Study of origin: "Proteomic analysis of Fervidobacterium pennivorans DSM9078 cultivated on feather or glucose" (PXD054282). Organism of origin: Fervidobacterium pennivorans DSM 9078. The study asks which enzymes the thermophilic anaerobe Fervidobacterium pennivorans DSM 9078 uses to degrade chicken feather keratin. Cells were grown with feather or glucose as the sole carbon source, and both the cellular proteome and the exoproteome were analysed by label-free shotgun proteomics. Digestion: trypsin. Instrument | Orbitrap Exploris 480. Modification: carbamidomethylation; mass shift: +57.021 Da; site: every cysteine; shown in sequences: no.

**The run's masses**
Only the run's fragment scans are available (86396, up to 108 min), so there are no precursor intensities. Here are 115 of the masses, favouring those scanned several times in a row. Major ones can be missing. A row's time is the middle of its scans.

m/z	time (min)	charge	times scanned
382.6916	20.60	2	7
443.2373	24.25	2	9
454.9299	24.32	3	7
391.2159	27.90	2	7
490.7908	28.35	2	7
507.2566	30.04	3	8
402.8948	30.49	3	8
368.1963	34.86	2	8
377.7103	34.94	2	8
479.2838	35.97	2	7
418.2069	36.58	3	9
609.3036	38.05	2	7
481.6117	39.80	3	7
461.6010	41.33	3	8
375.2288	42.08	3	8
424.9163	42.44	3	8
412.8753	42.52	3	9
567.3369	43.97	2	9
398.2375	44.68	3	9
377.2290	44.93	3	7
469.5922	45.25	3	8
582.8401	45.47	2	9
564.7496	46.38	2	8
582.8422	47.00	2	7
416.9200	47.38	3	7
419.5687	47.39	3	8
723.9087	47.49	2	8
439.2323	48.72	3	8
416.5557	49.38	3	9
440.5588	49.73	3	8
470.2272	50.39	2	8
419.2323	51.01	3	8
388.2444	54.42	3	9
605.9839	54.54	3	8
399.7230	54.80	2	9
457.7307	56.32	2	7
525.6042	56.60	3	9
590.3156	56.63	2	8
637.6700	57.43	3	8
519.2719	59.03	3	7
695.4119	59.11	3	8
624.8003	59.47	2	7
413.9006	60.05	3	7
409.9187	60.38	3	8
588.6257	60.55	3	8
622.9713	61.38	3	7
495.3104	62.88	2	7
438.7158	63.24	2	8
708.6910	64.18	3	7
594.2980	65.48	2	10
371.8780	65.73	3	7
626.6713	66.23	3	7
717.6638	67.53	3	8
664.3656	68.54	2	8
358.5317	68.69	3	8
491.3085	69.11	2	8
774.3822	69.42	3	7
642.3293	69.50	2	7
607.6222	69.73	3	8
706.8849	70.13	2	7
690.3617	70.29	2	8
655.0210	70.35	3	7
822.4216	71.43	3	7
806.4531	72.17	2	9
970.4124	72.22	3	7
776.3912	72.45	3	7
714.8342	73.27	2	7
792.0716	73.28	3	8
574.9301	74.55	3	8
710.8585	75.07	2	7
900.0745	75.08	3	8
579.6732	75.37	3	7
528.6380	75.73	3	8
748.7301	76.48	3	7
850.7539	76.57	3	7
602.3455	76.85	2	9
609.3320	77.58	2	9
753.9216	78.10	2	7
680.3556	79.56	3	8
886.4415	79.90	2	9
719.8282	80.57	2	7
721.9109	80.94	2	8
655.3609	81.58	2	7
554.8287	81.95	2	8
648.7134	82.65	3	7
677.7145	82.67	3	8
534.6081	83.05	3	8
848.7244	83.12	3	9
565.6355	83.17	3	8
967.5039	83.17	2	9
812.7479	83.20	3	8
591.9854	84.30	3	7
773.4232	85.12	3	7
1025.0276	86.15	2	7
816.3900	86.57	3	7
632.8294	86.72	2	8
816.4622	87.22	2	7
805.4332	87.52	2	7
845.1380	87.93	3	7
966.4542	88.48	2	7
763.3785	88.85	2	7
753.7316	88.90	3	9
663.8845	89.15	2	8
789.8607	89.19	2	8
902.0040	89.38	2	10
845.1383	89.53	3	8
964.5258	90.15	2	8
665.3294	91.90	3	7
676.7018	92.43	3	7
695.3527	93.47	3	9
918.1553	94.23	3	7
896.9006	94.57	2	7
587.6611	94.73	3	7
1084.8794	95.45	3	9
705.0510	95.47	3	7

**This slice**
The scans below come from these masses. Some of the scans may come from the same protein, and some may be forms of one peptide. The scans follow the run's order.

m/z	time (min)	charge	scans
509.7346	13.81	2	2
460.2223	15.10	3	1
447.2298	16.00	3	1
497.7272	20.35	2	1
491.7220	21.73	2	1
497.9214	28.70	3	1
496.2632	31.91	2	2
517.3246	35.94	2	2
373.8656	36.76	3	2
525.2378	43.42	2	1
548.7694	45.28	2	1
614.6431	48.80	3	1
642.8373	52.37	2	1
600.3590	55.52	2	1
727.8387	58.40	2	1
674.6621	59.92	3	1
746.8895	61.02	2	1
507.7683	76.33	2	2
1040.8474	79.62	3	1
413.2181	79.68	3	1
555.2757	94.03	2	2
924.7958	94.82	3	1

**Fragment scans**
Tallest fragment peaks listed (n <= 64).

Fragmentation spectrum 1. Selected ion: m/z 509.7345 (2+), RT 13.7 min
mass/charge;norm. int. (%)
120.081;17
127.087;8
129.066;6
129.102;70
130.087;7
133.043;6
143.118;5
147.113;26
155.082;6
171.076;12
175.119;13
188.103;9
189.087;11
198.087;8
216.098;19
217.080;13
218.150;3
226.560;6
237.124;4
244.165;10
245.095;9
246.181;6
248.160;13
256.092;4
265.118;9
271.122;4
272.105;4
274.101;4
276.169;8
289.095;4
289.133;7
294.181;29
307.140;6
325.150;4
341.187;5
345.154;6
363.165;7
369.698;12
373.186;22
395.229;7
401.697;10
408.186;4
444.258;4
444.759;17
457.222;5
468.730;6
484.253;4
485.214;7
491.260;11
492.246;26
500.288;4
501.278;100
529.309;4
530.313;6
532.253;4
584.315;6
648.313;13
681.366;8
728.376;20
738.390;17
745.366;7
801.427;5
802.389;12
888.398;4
Peak assignments: none made
Top hit: none found

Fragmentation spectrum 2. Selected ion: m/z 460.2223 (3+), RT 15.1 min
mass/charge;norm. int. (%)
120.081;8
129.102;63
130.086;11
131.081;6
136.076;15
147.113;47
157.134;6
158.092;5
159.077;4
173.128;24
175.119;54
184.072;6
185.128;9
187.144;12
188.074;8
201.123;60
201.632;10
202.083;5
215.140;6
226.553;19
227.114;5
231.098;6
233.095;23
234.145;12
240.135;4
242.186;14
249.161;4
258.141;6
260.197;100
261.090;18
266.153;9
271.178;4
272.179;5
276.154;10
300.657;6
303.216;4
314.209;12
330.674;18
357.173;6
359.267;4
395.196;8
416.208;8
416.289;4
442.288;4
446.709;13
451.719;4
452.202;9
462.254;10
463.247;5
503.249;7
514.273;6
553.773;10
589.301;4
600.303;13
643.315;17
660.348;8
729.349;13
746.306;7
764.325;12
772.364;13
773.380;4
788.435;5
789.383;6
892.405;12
Peak assignments:
| m/z | ion |
|---|---|
| 175.119 | y1 +R |
| 303.216 | y2 +K |
| 463.247 | y3 +C |
| 600.303 | y4 +H |
| 300.657 | y4^2 |
| 729.349 | y5 +E |
| 892.405 | y6 +Y |
| 446.709 | y6^2 |
| 503.249 | y7^2 +L |
| 553.773 | y8^2 +T |
| 589.301 | y9^2 +A |
| 202.083 | b3 +GGS |
| 158.092 | y1-NH3 |
| 184.072 | b3-H2O |
| 136.076 | Imm-Y |
Top hit: GGSATLYEHCKR, very high, 99%
Protein: Cellobiose phosphorylase (Ferpe_0816, H9UBN9)

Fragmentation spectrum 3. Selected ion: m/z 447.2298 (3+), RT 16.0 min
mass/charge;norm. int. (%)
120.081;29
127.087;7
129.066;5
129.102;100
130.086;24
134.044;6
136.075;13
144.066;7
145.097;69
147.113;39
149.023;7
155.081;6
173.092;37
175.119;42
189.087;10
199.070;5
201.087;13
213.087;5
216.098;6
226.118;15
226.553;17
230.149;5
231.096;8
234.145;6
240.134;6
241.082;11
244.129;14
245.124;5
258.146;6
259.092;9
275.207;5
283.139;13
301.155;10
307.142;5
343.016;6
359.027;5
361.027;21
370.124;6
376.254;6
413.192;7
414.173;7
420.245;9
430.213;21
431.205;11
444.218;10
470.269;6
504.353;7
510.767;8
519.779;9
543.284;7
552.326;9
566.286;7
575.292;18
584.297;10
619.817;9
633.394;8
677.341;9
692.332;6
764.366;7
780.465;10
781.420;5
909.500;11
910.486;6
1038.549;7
Peak assignments:
| m/z | ion |
|---|---|
| 147.113 | y1 +K |
| 275.207 | y2 +K |
| 376.254 | y3 +T |
| 504.353 | y4 +K |
| 633.394 | y5 +E |
| 780.465 | y6 +F |
| 909.500 | y7 +E |
| 1038.549 | y8 +E |
| 519.779 | y8^2 |
| 584.297 | y9^2 +E |
| 619.817 | y10^2 +A |
| 173.092 | b2 +TA |
| 129.102 | y1-H2O |
| 130.086 | y1-NH3 |
| 510.767 | y8-H2O^2 |
| 575.292 | y9-H2O^2 |
| 155.081 | b2-H2O |
| 145.097 | a2 |
| 120.081 | Imm-F |
Top hit: TAEEEFEKTKK, very high, 99%
Protein: Cellobiose phosphorylase (Ferpe_0816, H9UBN9)

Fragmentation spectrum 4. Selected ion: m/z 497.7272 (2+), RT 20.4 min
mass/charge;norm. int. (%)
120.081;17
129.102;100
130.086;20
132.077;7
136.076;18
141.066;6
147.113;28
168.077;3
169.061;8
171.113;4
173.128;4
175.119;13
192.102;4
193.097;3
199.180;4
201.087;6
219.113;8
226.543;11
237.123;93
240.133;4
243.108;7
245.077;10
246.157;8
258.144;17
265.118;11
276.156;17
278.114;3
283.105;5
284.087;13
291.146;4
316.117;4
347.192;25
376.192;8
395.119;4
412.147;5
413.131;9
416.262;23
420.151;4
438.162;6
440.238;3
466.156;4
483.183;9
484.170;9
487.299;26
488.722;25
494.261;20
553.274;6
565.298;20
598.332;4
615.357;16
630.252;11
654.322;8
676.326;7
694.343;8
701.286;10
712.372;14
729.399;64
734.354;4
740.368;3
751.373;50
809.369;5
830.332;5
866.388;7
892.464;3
Peak assignments:
| m/z | ion |
|---|---|
| 147.113 | y1 +K |
| 276.156 | y2 +E |
| 347.192 | y3 +A |
| 494.261 | y4 +F |
| 565.298 | y5 +A |
| 694.343 | y6 +E |
| 809.369 | y7 +D |
| 866.388 | y8 +G |
| 129.102 | y1-H2O |
| 130.086 | y1-NH3 |
| 258.144 | y2-H2O |
| 676.326 | y6-H2O |
| 168.077 | b2-H2O |
| 169.061 | b2-NH3 |
| 283.105 | b3-H2O |
| 284.087 | b3-NH3 |
| 412.147 | b4-H2O |
| 413.131 | b4-NH3 |
| 483.183 | b5-H2O |
| 484.170 | b5-NH3 |
| 630.252 | b6-H2O |
| 701.286 | b7-H2O |
| 830.332 | b8-H2O |
| 488.722 | parent-H2O^2 |
| 120.081 | Imm-F |
Top hit: QGDEAFAEK, very high, 99%
Protein: Cellobiose phosphorylase (Ferpe_0816, H9UBN9)
Probable second peptide in the scan: TYNQAGIAR, charge 2, m/z 497.26; its peaks: y1 175.119, y2 246.157, b2 265.118, y4 416.262, y5 487.299, y6 615.357, y7 729.399, y8 892.464

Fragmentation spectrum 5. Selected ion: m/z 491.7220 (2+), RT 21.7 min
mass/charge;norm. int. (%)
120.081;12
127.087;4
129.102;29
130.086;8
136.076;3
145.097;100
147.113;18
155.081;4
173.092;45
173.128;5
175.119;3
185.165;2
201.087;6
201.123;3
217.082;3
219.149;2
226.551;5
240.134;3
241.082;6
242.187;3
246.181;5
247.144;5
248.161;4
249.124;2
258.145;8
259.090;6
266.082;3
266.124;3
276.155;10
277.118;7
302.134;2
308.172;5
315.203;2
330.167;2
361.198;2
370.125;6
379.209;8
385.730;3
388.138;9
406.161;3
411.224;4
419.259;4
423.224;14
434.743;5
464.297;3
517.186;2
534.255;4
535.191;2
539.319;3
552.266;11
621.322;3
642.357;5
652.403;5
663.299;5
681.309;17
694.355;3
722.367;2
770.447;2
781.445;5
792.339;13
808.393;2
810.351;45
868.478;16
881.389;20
Against scan 3, this peptide measures about 357.24 Da lighter. Recurring here: that scan's b2 and y1. Shifted by that mass: that scan's y5 to 276.155 (y2 here), y6 to 423.224 (y3 here), y7 to 552.266 (y4 here), y8 to 681.309 (y5 here).
Peak assignments:
| m/z | ion |
|---|---|
| 147.113 | y1 +K |
| 276.155 | y2 +E |
| 423.224 | y3 +F |
| 552.266 | y4 +E |
| 681.309 | y5 +E |
| 810.351 | y6 +E |
| 881.389 | y7 +A |
| 173.092 | b2 +TA |
| 302.134 | b3 +E |
| 129.102 | y1-H2O |
| 130.086 | y1-NH3 |
| 258.145 | y2-H2O |
| 534.255 | y4-H2O |
| 663.299 | y5-H2O |
| 792.339 | y6-H2O |
| 155.081 | b2-H2O |
| 145.097 | a2 |
| 201.087 | int AE |
| 241.082 | int EE-H2O |
| 249.124 | int EF-CO |
| 259.090 | int EE |
| 277.118 | int EF |
| 370.125 | int EEE-H2O |
| 388.138 | int EEE |
| 406.161 | int EEF |
| 120.081 | Imm-F |
Top hit: TAEEEFEK, very high, 99%
Protein: Cellobiose phosphorylase (Ferpe_0816, H9UBN9)
Probable second peptide in the scan: ISELKYTK, charge 2, m/z 491.28; its peaks: b2 201.123, y2 248.161, b3 330.167, y3 411.224, y4 539.319, y5 652.403, y6 781.445, y7 868.478

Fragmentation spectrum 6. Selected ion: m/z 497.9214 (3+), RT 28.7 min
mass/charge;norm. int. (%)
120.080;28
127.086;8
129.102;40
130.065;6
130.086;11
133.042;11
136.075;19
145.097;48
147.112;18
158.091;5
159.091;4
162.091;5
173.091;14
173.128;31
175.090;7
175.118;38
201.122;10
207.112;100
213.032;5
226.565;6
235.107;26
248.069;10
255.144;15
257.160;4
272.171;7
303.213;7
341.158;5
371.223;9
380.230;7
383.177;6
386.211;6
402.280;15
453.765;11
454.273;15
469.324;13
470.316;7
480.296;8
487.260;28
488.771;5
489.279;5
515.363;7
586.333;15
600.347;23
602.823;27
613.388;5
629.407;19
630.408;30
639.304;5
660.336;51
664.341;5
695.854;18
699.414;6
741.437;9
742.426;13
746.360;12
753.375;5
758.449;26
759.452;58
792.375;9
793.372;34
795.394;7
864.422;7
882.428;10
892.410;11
Peak assignments:
| m/z | ion |
|---|---|
| 175.118 | y1 +R |
| 272.171 | y2 +P |
| 386.211 | y3 +N |
| 487.260 | y4 +T |
| 600.347 | y5 +I |
| 699.414 | y6 +V |
| 602.823 | y10^2 |
| 660.336 | y11^2 +D |
| 695.854 | y12^2 +A |
| 173.091 | b2 +TA |
| 892.410 | b8 |
| 158.091 | y1-NH3 |
| 255.144 | y2-NH3 |
| 145.097 | a2 |
| 864.422 | a8 |
| 136.075 | Imm-Y |
Top hit: TADGREYVITNPR, very high, 99%
Protein: Cellobiose phosphorylase (Ferpe_0816, H9UBN9)

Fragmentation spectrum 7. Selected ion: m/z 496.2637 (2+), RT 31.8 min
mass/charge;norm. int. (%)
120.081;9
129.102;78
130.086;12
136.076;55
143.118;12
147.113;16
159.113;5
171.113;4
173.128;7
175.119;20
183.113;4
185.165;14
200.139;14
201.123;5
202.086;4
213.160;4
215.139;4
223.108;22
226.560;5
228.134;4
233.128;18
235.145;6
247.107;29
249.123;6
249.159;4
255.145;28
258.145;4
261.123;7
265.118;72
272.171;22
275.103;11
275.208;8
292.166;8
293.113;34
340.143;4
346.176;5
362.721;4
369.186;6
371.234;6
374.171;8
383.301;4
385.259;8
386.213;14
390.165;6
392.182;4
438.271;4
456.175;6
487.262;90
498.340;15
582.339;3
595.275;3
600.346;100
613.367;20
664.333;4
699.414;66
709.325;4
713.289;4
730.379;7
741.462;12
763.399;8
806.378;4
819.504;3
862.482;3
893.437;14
Against scan 6, this peptide measures about 500.23 Da lighter. Shared peaks include that scan's y1, y2, y3, y4, y5 and y6. Moved by the same mass: scan 6's b8 to 392.182 (b3 here).
Peak assignments:
| m/z | ion |
|---|---|
| 175.119 | y1 +R |
| 272.171 | y2 +P |
| 386.213 | y3 +N |
| 487.262 | y4 +T |
| 600.346 | y5 +I |
| 699.414 | y6 +V |
| 862.482 | y7 +Y |
| 293.113 | b2 +EY |
| 392.182 | b3 +V |
| 255.145 | y2-NH3 |
| 369.186 | y3-NH3 |
| 582.339 | y5-H2O |
| 292.166 | y5-NH3^2 |
| 275.103 | b2-H2O |
| 374.171 | b3-H2O |
| 265.118 | a2 |
| 185.165 | int VI-CO |
| 213.160 | int VI |
| 215.139 | int IT |
| 136.076 | Imm-Y |
Top hit: EYVITNPR, very high, 99%
Protein: Cellobiose phosphorylase (Ferpe_0816, H9UBN9)

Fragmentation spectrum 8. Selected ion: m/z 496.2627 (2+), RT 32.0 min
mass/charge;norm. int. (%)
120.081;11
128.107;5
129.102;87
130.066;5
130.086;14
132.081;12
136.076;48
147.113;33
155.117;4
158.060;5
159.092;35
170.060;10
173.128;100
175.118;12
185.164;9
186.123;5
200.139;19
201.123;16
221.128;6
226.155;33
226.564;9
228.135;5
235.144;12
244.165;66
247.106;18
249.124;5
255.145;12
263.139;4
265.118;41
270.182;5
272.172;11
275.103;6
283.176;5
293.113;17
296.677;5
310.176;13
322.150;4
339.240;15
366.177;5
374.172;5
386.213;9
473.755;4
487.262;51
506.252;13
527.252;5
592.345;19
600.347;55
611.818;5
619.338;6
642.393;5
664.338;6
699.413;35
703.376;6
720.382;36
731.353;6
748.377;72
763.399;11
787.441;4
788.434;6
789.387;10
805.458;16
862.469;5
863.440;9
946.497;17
Same precursor as scan 7 and at about the same time. Recurring here: scan 7's b2, y1, y2, y3, y4, y5, y6 and y7.
Peak assignments:
| m/z | ion |
|---|---|
| 175.118 | y1 +R |
| 272.172 | y2 +P |
| 386.213 | y3 +N |
| 487.262 | y4 +T |
| 600.347 | y5 +I |
| 699.413 | y6 +V |
| 862.469 | y7 +Y |
| 293.113 | b2 +EY |
| 255.145 | y2-NH3 |
| 275.103 | b2-H2O |
| 374.172 | b3-H2O |
| 265.118 | a2 |
| 136.076 | Imm-Y |
Top hit: EYVITNPR, very high, 99%
Protein: Cellobiose phosphorylase (Ferpe_0816, H9UBN9)
Probable second peptide in the scan: WYRLEPK, charge 2, m/z 496.27; its peaks: y1 147.113, y2 244.165, b3 506.252, b4 619.338, y5 642.393, b5 748.377, y6 805.458

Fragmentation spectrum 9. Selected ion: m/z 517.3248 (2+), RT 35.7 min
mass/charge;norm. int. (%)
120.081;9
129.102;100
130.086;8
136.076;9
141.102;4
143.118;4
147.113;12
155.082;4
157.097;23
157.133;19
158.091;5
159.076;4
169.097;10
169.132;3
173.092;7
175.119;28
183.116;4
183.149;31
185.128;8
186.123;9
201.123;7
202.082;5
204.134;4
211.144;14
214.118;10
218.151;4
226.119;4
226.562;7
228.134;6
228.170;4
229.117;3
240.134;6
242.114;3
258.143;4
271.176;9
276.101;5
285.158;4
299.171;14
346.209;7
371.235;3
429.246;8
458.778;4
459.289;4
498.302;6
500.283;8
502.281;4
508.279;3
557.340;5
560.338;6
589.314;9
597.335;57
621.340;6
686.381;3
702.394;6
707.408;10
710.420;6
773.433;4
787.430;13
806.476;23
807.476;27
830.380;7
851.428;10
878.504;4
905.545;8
Peak assignments:
| m/z | ion |
|---|---|
| 147.113 | y1 +K |
| 218.151 | y2 +A |
| 346.209 | y4 +GA |
| 459.289 | y5 +I |
| 560.338 | y6 +T |
| 707.408 | y7 +F |
| 806.476 | y8 +V |
| 905.545 | y9 +V |
| 228.170 | b2 +KV |
| 129.102 | y1-H2O |
| 130.086 | y1-NH3 |
| 201.123 | y2-NH3 |
| 271.176 | y3-H2O |
| 211.144 | b2-NH3 |
| 557.340 | b5-H2O |
| 120.081 | Imm-F |
Top hit: KVVFTIGAAK, very high, 99%
Protein: Cellobiose phosphorylase (Ferpe_0816, H9UBN9)
Probable second peptide in the scan: ASTAISPMVR, charge 2, m/z 516.78; its peaks: b2 159.076, y1 175.119, y4 502.281, y5 589.314, y6 702.394, y7 773.433

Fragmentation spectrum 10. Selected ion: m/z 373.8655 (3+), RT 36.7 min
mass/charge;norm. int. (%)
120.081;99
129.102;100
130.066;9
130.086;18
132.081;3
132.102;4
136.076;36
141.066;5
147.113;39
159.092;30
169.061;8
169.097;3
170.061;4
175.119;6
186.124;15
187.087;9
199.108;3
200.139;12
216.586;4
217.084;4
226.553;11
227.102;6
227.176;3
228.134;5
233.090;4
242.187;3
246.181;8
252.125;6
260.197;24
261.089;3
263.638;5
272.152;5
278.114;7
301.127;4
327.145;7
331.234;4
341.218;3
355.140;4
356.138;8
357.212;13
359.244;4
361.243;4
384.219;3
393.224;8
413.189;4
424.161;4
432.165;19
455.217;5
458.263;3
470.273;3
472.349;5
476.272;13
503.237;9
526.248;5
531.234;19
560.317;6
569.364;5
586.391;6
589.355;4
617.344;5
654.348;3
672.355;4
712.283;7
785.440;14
Peak assignments:
| m/z | ion |
|---|---|
| 147.113 | y1 +K |
| 260.197 | y2 +L |
| 361.243 | y3 +T |
| 476.272 | y4 +D |
| 589.355 | y5 +L |
| 432.165 | b3 +CRD |
| 216.586 | b3^2 |
| 531.234 | b4 +V |
| 129.102 | y1-H2O |
| 130.086 | y1-NH3 |
| 242.187 | y2-H2O |
| 458.263 | y4-H2O |
| 785.440 | y7-H2O |
| 393.224 | y7-H2O^2 |
| 503.237 | a4 |
Top hit: CRDVLDTLK, very high, 99%
Protein: Cellobiose phosphorylase (Ferpe_0816, H9UBN9)

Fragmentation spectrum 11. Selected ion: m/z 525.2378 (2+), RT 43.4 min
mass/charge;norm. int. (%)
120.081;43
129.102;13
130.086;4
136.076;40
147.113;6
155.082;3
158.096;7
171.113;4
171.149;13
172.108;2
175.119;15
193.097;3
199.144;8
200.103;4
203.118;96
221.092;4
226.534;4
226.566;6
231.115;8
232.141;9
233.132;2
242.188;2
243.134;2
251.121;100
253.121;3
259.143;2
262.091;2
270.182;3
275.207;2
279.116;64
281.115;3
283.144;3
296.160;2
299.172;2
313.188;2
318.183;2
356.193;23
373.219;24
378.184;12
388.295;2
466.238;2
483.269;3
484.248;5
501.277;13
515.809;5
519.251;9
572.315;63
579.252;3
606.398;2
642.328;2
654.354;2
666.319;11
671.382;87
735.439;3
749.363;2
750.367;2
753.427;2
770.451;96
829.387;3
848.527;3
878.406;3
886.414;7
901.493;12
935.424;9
Peak assignments:
| m/z | ion |
|---|---|
| 175.119 | y1 +R |
| 232.141 | y2 +G |
| 519.251 | y5 +TAD |
| 666.319 | y6 +F |
| 829.387 | y7 +Y |
| 886.414 | y8 +G |
| 221.092 | b2 +YG |
| 251.121 | y5-H2O^2 |
| 193.097 | a2 |
| 120.081 | Imm-F |
| 136.076 | Imm-Y |
Top hit: YGYFTADGR, very high, 99%
Protein: Cellobiose phosphorylase (Ferpe_0816, H9UBN9)
Probable second peptide in the scan: QALEAFLKK, charge 2, m/z 524.31; its peaks: y1 147.113, b2 200.103, y2 275.207, b3 313.188, y3 388.295, y5 606.398, y6 735.439, y7 848.527

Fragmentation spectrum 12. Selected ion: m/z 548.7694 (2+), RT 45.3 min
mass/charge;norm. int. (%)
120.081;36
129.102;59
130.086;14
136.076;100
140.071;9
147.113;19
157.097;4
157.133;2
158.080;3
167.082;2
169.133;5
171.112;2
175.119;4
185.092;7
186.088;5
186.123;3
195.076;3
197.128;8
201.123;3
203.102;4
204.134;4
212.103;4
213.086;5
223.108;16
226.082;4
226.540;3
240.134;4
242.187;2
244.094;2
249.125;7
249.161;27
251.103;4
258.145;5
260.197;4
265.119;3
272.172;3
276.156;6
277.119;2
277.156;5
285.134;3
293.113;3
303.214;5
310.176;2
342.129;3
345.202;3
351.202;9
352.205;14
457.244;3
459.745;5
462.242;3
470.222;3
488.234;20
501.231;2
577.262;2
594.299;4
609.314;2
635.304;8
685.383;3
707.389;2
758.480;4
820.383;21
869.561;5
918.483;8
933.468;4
Peak assignments:
| m/z | ion |
|---|---|
| 147.113 | y1 +K |
| 276.156 | y2 +E |
| 488.234 | y4 +PD |
| 635.304 | y5 +F |
| 820.383 | y7 +GQ |
| 933.468 | y8 +L |
| 277.156 | b2 +YL |
| 462.242 | b4 +GQ |
| 129.102 | y1-H2O |
| 130.086 | y1-NH3 |
| 258.145 | y2-H2O |
| 470.222 | y4-H2O |
| 249.161 | a2 |
| 171.112 | int LG |
| 185.092 | int PD-CO |
| 186.088 | int GQ |
| 213.086 | int PD |
| 342.129 | int PDE |
| 120.081 | Imm-F |
| 136.076 | Imm-Y |
Top hit: YLGQFPDEK, very high, 99%
Protein: Cellobiose phosphorylase (Ferpe_0816, H9UBN9)

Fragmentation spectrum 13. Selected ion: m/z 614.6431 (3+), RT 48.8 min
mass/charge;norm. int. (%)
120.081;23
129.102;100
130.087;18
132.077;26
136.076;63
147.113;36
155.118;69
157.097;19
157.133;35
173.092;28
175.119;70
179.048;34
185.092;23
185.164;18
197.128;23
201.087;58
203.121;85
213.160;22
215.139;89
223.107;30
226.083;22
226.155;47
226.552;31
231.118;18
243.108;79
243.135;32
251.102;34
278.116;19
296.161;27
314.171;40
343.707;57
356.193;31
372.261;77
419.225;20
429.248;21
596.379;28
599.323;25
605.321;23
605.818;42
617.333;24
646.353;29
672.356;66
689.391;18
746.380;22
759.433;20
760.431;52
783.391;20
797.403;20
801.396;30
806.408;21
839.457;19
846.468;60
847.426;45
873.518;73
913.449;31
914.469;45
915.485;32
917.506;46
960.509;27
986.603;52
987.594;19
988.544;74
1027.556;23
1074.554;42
Peak assignments:
| m/z | ion |
|---|---|
| 175.119 | y1 +R |
| 617.333 | y5 |
| 746.380 | y6 +E |
| 847.426 | y7 +T |
| 960.509 | y8 +I |
| 1074.554 | y9 +N |
| 806.408 | y14^2 |
| 231.118 | b2 +VM |
| 599.323 | y5-H2O |
| 797.403 | y14-H2O^2 |
| 203.121 | a2 |
Top hit: VMETIGHNITELNNTR, high, 90%
Protein: Phosphate transporter (Ferpe_0821, H9UBP4)

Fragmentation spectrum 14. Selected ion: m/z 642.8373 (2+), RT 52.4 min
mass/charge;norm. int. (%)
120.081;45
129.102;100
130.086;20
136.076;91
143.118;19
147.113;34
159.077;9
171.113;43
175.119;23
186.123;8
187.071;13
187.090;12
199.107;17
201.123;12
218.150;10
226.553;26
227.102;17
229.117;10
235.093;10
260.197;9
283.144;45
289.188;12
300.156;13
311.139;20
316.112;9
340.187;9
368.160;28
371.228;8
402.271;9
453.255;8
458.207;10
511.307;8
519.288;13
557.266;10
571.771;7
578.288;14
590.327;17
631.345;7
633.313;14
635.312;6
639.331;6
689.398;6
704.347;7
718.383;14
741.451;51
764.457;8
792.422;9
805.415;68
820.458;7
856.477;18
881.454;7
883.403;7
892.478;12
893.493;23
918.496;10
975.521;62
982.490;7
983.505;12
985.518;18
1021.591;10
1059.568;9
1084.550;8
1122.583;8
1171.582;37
Peak assignments:
| m/z | ion |
|---|---|
| 147.113 | y1 +K |
| 218.150 | y2 +A |
| 289.188 | y3 +A |
| 402.271 | y4 +L |
| 741.451 | y7 +PEL |
| 371.228 | y7^2 |
| 856.477 | y8 +D |
| 985.518 | y9 +E |
| 1171.582 | y11 +GE |
| 171.113 | b2 +IG |
| 300.156 | b3 +E |
| 883.403 | b8 |
| 129.102 | y1-H2O |
| 130.086 | y1-NH3 |
| 201.123 | y2-NH3 |
| 143.118 | a2 |
| 316.112 | int GEE |
| 340.187 | int PEL |
Top hit: IGEEDPELLAAK, very high, 99%
Protein: Cellobiose phosphorylase (Ferpe_0816, H9UBN9)
Probable second peptide in the scan: YFGISQAGSTVR, charge 2, m/z 643.33; its peaks: y1 175.119, b2 311.139, b3 368.160, y5 519.288, y6 590.327, y7 718.383, y8 805.415, y9 918.496, y10 975.521, y11 1122.583

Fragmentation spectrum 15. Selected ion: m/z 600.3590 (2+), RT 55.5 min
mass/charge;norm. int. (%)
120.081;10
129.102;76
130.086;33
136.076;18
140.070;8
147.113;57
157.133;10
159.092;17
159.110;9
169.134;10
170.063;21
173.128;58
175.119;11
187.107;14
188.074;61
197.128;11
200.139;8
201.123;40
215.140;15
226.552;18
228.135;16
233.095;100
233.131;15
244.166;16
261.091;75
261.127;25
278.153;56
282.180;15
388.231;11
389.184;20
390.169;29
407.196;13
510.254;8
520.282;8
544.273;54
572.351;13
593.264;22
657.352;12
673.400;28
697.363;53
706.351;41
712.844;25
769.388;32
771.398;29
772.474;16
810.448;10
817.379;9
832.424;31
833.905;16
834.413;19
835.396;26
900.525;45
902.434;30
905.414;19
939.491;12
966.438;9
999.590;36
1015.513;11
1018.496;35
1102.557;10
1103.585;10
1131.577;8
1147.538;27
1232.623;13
Peak assignments:
| m/z | ion |
|---|---|
| 175.119 | y1 +R |
| 572.351 | y6 |
| 673.400 | y7 +T |
| 772.474 | y8 +V |
| 900.525 | y10 +GA |
| 999.590 | y11 +V |
| 201.123 | b2 +TV |
| 282.180 | b3-H2O |
| 173.128 | a2 |
Top hit: TVVGAVTGVGLAR, very high, 99%
Protein: Phosphate transporter (Ferpe_0821, H9UBP4)

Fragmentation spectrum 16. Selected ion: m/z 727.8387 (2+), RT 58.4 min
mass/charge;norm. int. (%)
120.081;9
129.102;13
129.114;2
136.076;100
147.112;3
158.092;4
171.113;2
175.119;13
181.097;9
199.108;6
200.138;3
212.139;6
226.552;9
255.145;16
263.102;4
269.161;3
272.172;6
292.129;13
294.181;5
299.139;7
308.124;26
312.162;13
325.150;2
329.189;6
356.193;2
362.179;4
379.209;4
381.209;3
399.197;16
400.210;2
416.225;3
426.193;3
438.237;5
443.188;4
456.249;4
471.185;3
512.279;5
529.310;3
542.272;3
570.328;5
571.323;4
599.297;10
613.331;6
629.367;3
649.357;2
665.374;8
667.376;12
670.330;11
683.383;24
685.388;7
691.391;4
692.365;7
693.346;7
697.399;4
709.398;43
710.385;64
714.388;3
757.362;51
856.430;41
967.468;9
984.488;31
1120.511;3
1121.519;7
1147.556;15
Peak assignments:
| m/z | ion |
|---|---|
| 175.119 | y1 +R |
| 379.209 | y3 +GF |
| 542.272 | y4 +Y |
| 599.297 | y5 +G |
| 670.330 | y6 +A |
| 757.362 | y7 +S |
| 856.430 | y8 +V |
| 984.488 | y9 +Q |
| 1147.556 | y10 +Y |
| 308.124 | b3 +SGY |
| 471.185 | b4 +Y |
| 158.092 | y1-NH3 |
| 362.179 | y3-NH3 |
| 967.468 | y9-NH3 |
| 292.129 | int YQ |
| 120.081 | Imm-F |
| 129.114 | Imm-R |
| 136.076 | Imm-Y |
Top hit: SGYYQVSAGYGFR, very high, 99%
Protein: Cellobiose phosphorylase (Ferpe_0816, H9UBN9)

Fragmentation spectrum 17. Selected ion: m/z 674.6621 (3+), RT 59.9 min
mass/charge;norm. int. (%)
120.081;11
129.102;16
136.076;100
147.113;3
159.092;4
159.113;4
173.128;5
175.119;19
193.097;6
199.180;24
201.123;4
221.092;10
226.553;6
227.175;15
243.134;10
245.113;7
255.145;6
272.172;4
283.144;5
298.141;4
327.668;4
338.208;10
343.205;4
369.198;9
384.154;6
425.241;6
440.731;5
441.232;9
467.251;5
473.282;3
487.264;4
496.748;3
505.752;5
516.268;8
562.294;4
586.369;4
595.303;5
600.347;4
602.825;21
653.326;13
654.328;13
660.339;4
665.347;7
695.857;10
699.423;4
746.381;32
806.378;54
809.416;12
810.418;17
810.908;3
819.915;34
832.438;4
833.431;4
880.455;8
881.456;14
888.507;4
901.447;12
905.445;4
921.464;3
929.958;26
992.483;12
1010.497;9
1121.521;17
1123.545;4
Compared with scan 6, the neutral mass is about 530.22 Da heavier. The peaks in common include that scan's y1, y2, y4, y5, y10^2, y11^2 and y12^2.
Peak assignments:
| m/z | ion |
|---|---|
| 175.119 | y1 +R |
| 272.172 | y2 +P |
| 487.264 | y4 +TN |
| 600.347 | y5 +I |
| 602.825 | y10^2 |
| 660.339 | y11^2 +D |
| 695.857 | y12^2 +A |
| 746.381 | y13^2 +T |
| 819.915 | y14^2 +F |
| 901.447 | y15^2 +Y |
| 929.958 | y16^2 +G |
| 221.092 | b2 +YG |
| 384.154 | b3 +Y |
| 255.145 | y2-NH3 |
| 810.908 | y14-H2O^2 |
| 193.097 | a2 |
| 120.081 | Imm-F |
| 136.076 | Imm-Y |
Top hit: YGYFTADGREYVITNPR, very high, 99%
Protein: Cellobiose phosphorylase (Ferpe_0816, H9UBN9)
Probable second peptide in the scan: LIESVPNFSEGR, charge 2, m/z 674.35; its peaks: b2 227.175, y7 806.378, y8 905.445, y9 992.483, y10 1121.521

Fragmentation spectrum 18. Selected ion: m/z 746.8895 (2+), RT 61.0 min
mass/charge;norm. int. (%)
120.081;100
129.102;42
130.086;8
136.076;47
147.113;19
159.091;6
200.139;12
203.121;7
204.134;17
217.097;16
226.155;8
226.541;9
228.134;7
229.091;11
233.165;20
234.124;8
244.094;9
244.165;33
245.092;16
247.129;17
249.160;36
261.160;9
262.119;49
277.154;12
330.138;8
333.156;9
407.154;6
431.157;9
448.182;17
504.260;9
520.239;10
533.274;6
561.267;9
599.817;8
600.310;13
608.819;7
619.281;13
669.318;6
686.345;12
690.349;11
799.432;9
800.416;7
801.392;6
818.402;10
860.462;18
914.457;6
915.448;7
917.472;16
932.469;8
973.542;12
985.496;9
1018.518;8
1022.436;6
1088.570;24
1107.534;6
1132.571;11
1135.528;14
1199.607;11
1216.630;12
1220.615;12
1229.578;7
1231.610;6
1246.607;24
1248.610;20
Peak assignments:
| m/z | ion |
|---|---|
| 147.113 | y1 +K |
| 204.134 | y2 +G |
| 504.260 | y4 +NW |
| 619.281 | y5 +D |
| 860.462 | y7 +IK |
| 973.542 | y8 +L |
| 1088.570 | y9 +D |
| 1216.630 | y10 +Q |
| 608.819 | y10^2 |
| 690.349 | y11^2 +Y |
| 277.154 | b2 +LY |
| 520.239 | b4 +QD |
| 129.102 | y1-H2O |
| 130.086 | y1-NH3 |
| 1199.607 | y10-NH3 |
| 599.817 | y10-H2O^2 |
| 600.310 | y10-NH3^2 |
| 249.160 | a2 |
| 407.154 | int YQD |
| 136.076 | Imm-Y |
| 159.091 | Imm-W |
Top hit: LYQDLIKDNWGK, very high, 99%
Protein: Cellobiose phosphorylase (Ferpe_0816, H9UBN9)

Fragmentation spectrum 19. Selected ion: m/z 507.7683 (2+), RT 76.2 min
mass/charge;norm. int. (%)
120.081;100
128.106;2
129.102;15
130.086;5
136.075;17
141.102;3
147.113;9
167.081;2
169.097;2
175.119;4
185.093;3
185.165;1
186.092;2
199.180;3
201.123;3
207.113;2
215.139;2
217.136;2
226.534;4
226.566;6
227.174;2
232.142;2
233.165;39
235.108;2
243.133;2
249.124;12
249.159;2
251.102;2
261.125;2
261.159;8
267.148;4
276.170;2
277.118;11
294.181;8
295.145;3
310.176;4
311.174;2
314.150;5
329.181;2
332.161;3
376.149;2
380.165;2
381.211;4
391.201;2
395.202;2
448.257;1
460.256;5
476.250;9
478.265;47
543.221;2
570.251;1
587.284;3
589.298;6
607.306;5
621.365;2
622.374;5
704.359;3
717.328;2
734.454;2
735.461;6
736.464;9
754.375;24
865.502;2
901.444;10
Peak assignments:
| m/z | ion |
|---|---|
| 147.113 | y1 +K |
| 294.181 | y2 +F |
| 381.211 | y3 +S |
| 478.265 | y4 +P |
| 607.306 | y5 +E |
| 754.375 | y6 +F |
| 901.444 | y7 +F |
| 261.159 | b2 +LF |
| 129.102 | y1-H2O |
| 130.086 | y1-NH3 |
| 276.170 | y2-H2O |
| 460.256 | y4-H2O |
| 589.298 | y5-H2O |
| 233.165 | a2 |
| 167.081 | int PS-H2O |
| 185.093 | int PS |
| 207.113 | int SF-CO |
| 235.108 | int SF |
| 249.124 | int FE-CO |
| 267.148 | int FF-CO |
| 277.118 | int FE |
| 295.145 | int FF |
| 314.150 | int PSF-H2O |
| 332.161 | int PSF |
| 120.081 | Imm-F |
Top hit: LFFEPSFK, very high, 99%
Protein: Cellobiose phosphorylase (Ferpe_0816, H9UBN9)

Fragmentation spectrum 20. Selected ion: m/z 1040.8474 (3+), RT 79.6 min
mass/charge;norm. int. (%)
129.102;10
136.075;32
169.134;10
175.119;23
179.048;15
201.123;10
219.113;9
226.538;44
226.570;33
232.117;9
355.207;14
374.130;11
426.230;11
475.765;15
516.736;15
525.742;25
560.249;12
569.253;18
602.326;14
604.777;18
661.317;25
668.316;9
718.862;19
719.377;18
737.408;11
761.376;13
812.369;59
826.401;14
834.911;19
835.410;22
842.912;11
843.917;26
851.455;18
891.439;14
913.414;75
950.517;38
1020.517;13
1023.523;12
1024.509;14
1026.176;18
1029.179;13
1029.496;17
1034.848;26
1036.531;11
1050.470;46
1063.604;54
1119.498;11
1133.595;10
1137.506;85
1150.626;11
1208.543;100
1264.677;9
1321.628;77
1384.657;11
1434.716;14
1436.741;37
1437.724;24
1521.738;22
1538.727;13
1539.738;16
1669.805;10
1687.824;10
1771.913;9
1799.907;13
Peak assignments:
| m/z | ion |
|---|---|
| 175.119 | y1 +R |
| 668.316 | y5 |
| 812.369 | y7 +GS |
| 913.414 | y8 +T |
| 1050.470 | y9 +H |
| 525.742 | y9^2 |
| 1137.506 | y10 +S |
| 569.253 | y10^2 |
| 1208.543 | y11 +A |
| 604.777 | y11^2 |
| 1321.628 | y12 +I |
| 661.317 | y12^2 |
| 1434.716 | y13 +I |
| 1521.738 | y14 +S |
| 761.376 | y14^2 |
| 842.912 | y15^2 +Y |
| 355.207 | b3 +TPR |
| 737.408 | b6 +PWV |
| 851.455 | b7 +N |
| 426.230 | b7^2 |
| 950.517 | b8 +V |
| 475.765 | b8^2 |
| 1063.604 | b9 +I |
| 1150.626 | b10 +S |
| 1264.677 | b11 +N |
| 1436.741 | b13 +GD |
| 718.862 | b13^2 |
| 843.917 | b15^2 +YS |
| 1799.907 | b16 +I |
| 516.736 | y9-H2O^2 |
| 1119.498 | y10-H2O |
| 560.249 | y10-H2O^2 |
| 1133.595 | b10-NH3 |
| 1669.805 | b15-NH3 |
| 834.911 | b15-H2O^2 |
| 835.410 | b15-NH3^2 |
| 891.439 | b16-H2O^2 |
| 1771.913 | a16 |
| 1034.848 | parent-H2O^3 |
| 201.123 | int IS |
| 374.130 | int SNGD |
| 136.075 | Imm-Y |
Top hit: TPRPWVNVISNGDYSIIASHTGSGYSWR, very high, 99%
Protein: Cellobiose phosphorylase (Ferpe_0816, H9UBN9)

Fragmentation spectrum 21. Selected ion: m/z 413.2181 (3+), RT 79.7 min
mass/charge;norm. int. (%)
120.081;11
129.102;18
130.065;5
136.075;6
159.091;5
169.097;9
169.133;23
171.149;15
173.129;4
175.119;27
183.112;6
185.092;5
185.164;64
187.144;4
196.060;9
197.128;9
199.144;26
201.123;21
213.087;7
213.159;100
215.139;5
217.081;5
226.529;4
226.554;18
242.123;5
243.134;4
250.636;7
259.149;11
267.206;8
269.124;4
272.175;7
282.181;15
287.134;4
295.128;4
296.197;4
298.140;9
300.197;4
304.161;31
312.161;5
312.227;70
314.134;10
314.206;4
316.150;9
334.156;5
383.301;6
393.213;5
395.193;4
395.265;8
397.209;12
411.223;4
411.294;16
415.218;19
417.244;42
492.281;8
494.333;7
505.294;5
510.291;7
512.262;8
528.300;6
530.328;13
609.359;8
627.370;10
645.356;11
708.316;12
Peak assignments:
| m/z | ion |
|---|---|
| 175.119 | y1 +R |
| 304.161 | y2 +E |
| 417.244 | y3 +L |
| 530.328 | y4 +L |
| 645.356 | y5 +D |
| 708.316 | b5 |
| 287.134 | y2-NH3 |
| 120.081 | Imm-F |
| 159.091 | Imm-W |
Top hit: KFWMDLLER, very high, 99%
Protein: Cellobiose phosphorylase (Ferpe_0816, H9UBN9)

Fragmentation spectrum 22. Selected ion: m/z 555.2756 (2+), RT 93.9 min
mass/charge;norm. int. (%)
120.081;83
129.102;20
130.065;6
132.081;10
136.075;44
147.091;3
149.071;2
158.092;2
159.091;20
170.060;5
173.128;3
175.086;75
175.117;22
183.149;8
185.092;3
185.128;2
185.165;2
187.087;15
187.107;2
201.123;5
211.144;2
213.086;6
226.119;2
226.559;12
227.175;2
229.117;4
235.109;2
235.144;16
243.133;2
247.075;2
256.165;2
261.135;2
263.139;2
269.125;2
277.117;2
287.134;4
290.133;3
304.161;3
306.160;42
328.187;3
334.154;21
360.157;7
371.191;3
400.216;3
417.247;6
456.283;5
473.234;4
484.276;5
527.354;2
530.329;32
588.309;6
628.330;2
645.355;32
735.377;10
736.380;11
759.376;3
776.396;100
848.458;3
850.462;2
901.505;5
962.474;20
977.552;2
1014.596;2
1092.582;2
Against scan 21, the neutral mass is about 128.10 Da lighter. The peaks in common include scan 21's y1, y2, y3, y4 and y5.
Peak assignments:
| m/z | ion |
|---|---|
| 175.117 | y1 +R |
| 304.161 | y2 +E |
| 417.247 | y3 +L |
| 530.329 | y4 +L |
| 645.355 | y5 +D |
| 776.396 | y6 +M |
| 962.474 | y7 +W |
| 334.154 | b2 +FW |
| 158.092 | y1-NH3 |
| 287.134 | y2-NH3 |
| 400.216 | y3-NH3 |
| 628.330 | y5-NH3 |
| 759.376 | y6-NH3 |
| 306.160 | a2 |
| 201.123 | int DL-CO |
| 227.175 | int LL |
| 229.117 | int DL |
| 243.133 | int LE |
| 247.075 | int MD |
| 360.157 | int MDL |
| 120.081 | Imm-F |
| 159.091 | Imm-W |
Top hit: FWMDLLER, very high, 99%
Protein: Cellobiose phosphorylase (Ferpe_0816, H9UBN9)

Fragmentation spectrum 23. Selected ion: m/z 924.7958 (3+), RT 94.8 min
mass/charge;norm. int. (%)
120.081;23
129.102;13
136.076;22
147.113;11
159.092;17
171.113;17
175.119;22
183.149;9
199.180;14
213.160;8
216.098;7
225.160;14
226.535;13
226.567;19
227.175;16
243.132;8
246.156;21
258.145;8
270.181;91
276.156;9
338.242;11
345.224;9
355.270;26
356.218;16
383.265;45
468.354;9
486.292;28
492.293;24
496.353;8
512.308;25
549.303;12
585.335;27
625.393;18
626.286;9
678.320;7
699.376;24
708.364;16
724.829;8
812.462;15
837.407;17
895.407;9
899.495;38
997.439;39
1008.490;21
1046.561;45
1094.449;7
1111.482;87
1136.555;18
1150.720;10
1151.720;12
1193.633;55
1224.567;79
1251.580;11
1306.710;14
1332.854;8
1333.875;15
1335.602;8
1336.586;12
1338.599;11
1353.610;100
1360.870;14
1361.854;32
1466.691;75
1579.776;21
Peak assignments:
| m/z | ion |
|---|---|
| 175.119 | y1 +R |
| 246.156 | y2 +A |
| 585.335 | y5 +PEL |
| 699.376 | y6 +N |
| 812.462 | y7 +L |
| 899.495 | y8 +S |
| 1046.561 | y9 +F |
| 1193.633 | y10 +F |
| 1306.710 | y11 +I |
| 895.407 | b8 |
| 1008.490 | b9 +L |
| 1136.555 | b10 +Q |
| 1251.580 | b11 +D |
| 626.286 | b11^2 |
| 1338.599 | b12 +S |
| 724.829 | b13-H2O^2 |
| 120.081 | Imm-F |
| 136.076 | Imm-Y |
Top hit: AGYGFRDQLQDSQIFFSLNPELAR, very high, 99%
Protein: Cellobiose phosphorylase (Ferpe_0816, H9UBN9)

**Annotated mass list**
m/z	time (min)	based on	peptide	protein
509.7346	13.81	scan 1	unassigned	-
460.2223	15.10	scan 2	GGSATLYEHCKR	Cellobiose phosphorylase (H9UBN9)
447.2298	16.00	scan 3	TAEEEFEKTKK	Cellobiose phosphorylase (H9UBN9)
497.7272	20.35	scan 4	QGDEAFAEK	Cellobiose phosphorylase (H9UBN9)
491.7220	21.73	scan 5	TAEEEFEK	Cellobiose phosphorylase (H9UBN9)
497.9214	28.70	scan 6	TADGREYVITNPR	Cellobiose phosphorylase (H9UBN9)
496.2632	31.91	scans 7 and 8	EYVITNPR	Cellobiose phosphorylase (H9UBN9)
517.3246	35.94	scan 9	KVVFTIGAAK	Cellobiose phosphorylase (H9UBN9)
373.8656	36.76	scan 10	CRDVLDTLK	Cellobiose phosphorylase (H9UBN9)
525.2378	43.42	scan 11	YGYFTADGR	Cellobiose phosphorylase (H9UBN9)
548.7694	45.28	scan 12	YLGQFPDEK	Cellobiose phosphorylase (H9UBN9)
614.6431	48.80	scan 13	VMETIGHNITELNNTR	Phosphate transporter (H9UBP4)
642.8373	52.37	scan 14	IGEEDPELLAAK	Cellobiose phosphorylase (H9UBN9)
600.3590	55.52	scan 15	TVVGAVTGVGLAR	Phosphate transporter (H9UBP4)
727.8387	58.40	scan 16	SGYYQVSAGYGFR	Cellobiose phosphorylase (H9UBN9)
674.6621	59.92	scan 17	YGYFTADGREYVITNPR	Cellobiose phosphorylase (H9UBN9)
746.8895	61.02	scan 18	LYQDLIKDNWGK	Cellobiose phosphorylase (H9UBN9)
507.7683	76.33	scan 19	LFFEPSFK	Cellobiose phosphorylase (H9UBN9)
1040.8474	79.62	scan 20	TPRPWVNVISNGDYSIIASHTGSGYSWR	Cellobiose phosphorylase (H9UBN9)
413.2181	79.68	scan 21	KFWMDLLER	Cellobiose phosphorylase (H9UBN9)
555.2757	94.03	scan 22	FWMDLLER	Cellobiose phosphorylase (H9UBN9)
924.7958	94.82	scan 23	AGYGFRDQLQDSQIFFSLNPELAR	Cellobiose phosphorylase (H9UBN9)

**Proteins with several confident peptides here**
- Scans 2, 3, 4, 5, 6, 7, 8, 9, 10, 11, 12, 14, 16, 17, 18, 19, 20, 21, 22 and 23: 19 peptides of Cellobiose phosphorylase (Ferpe_0816, H9UBN9). These scans cover residues 8-52, 63-74, 173-180, 189-197, 272-293, 299-317, 348-378, 443-454 and 512-529 of its 788 residues.
- Scans 13 and 15: 2 peptides of Phosphate transporter (Ferpe_0821, H9UBP4). These scans cover residues 308-323 and 350-362 of its 401 residues.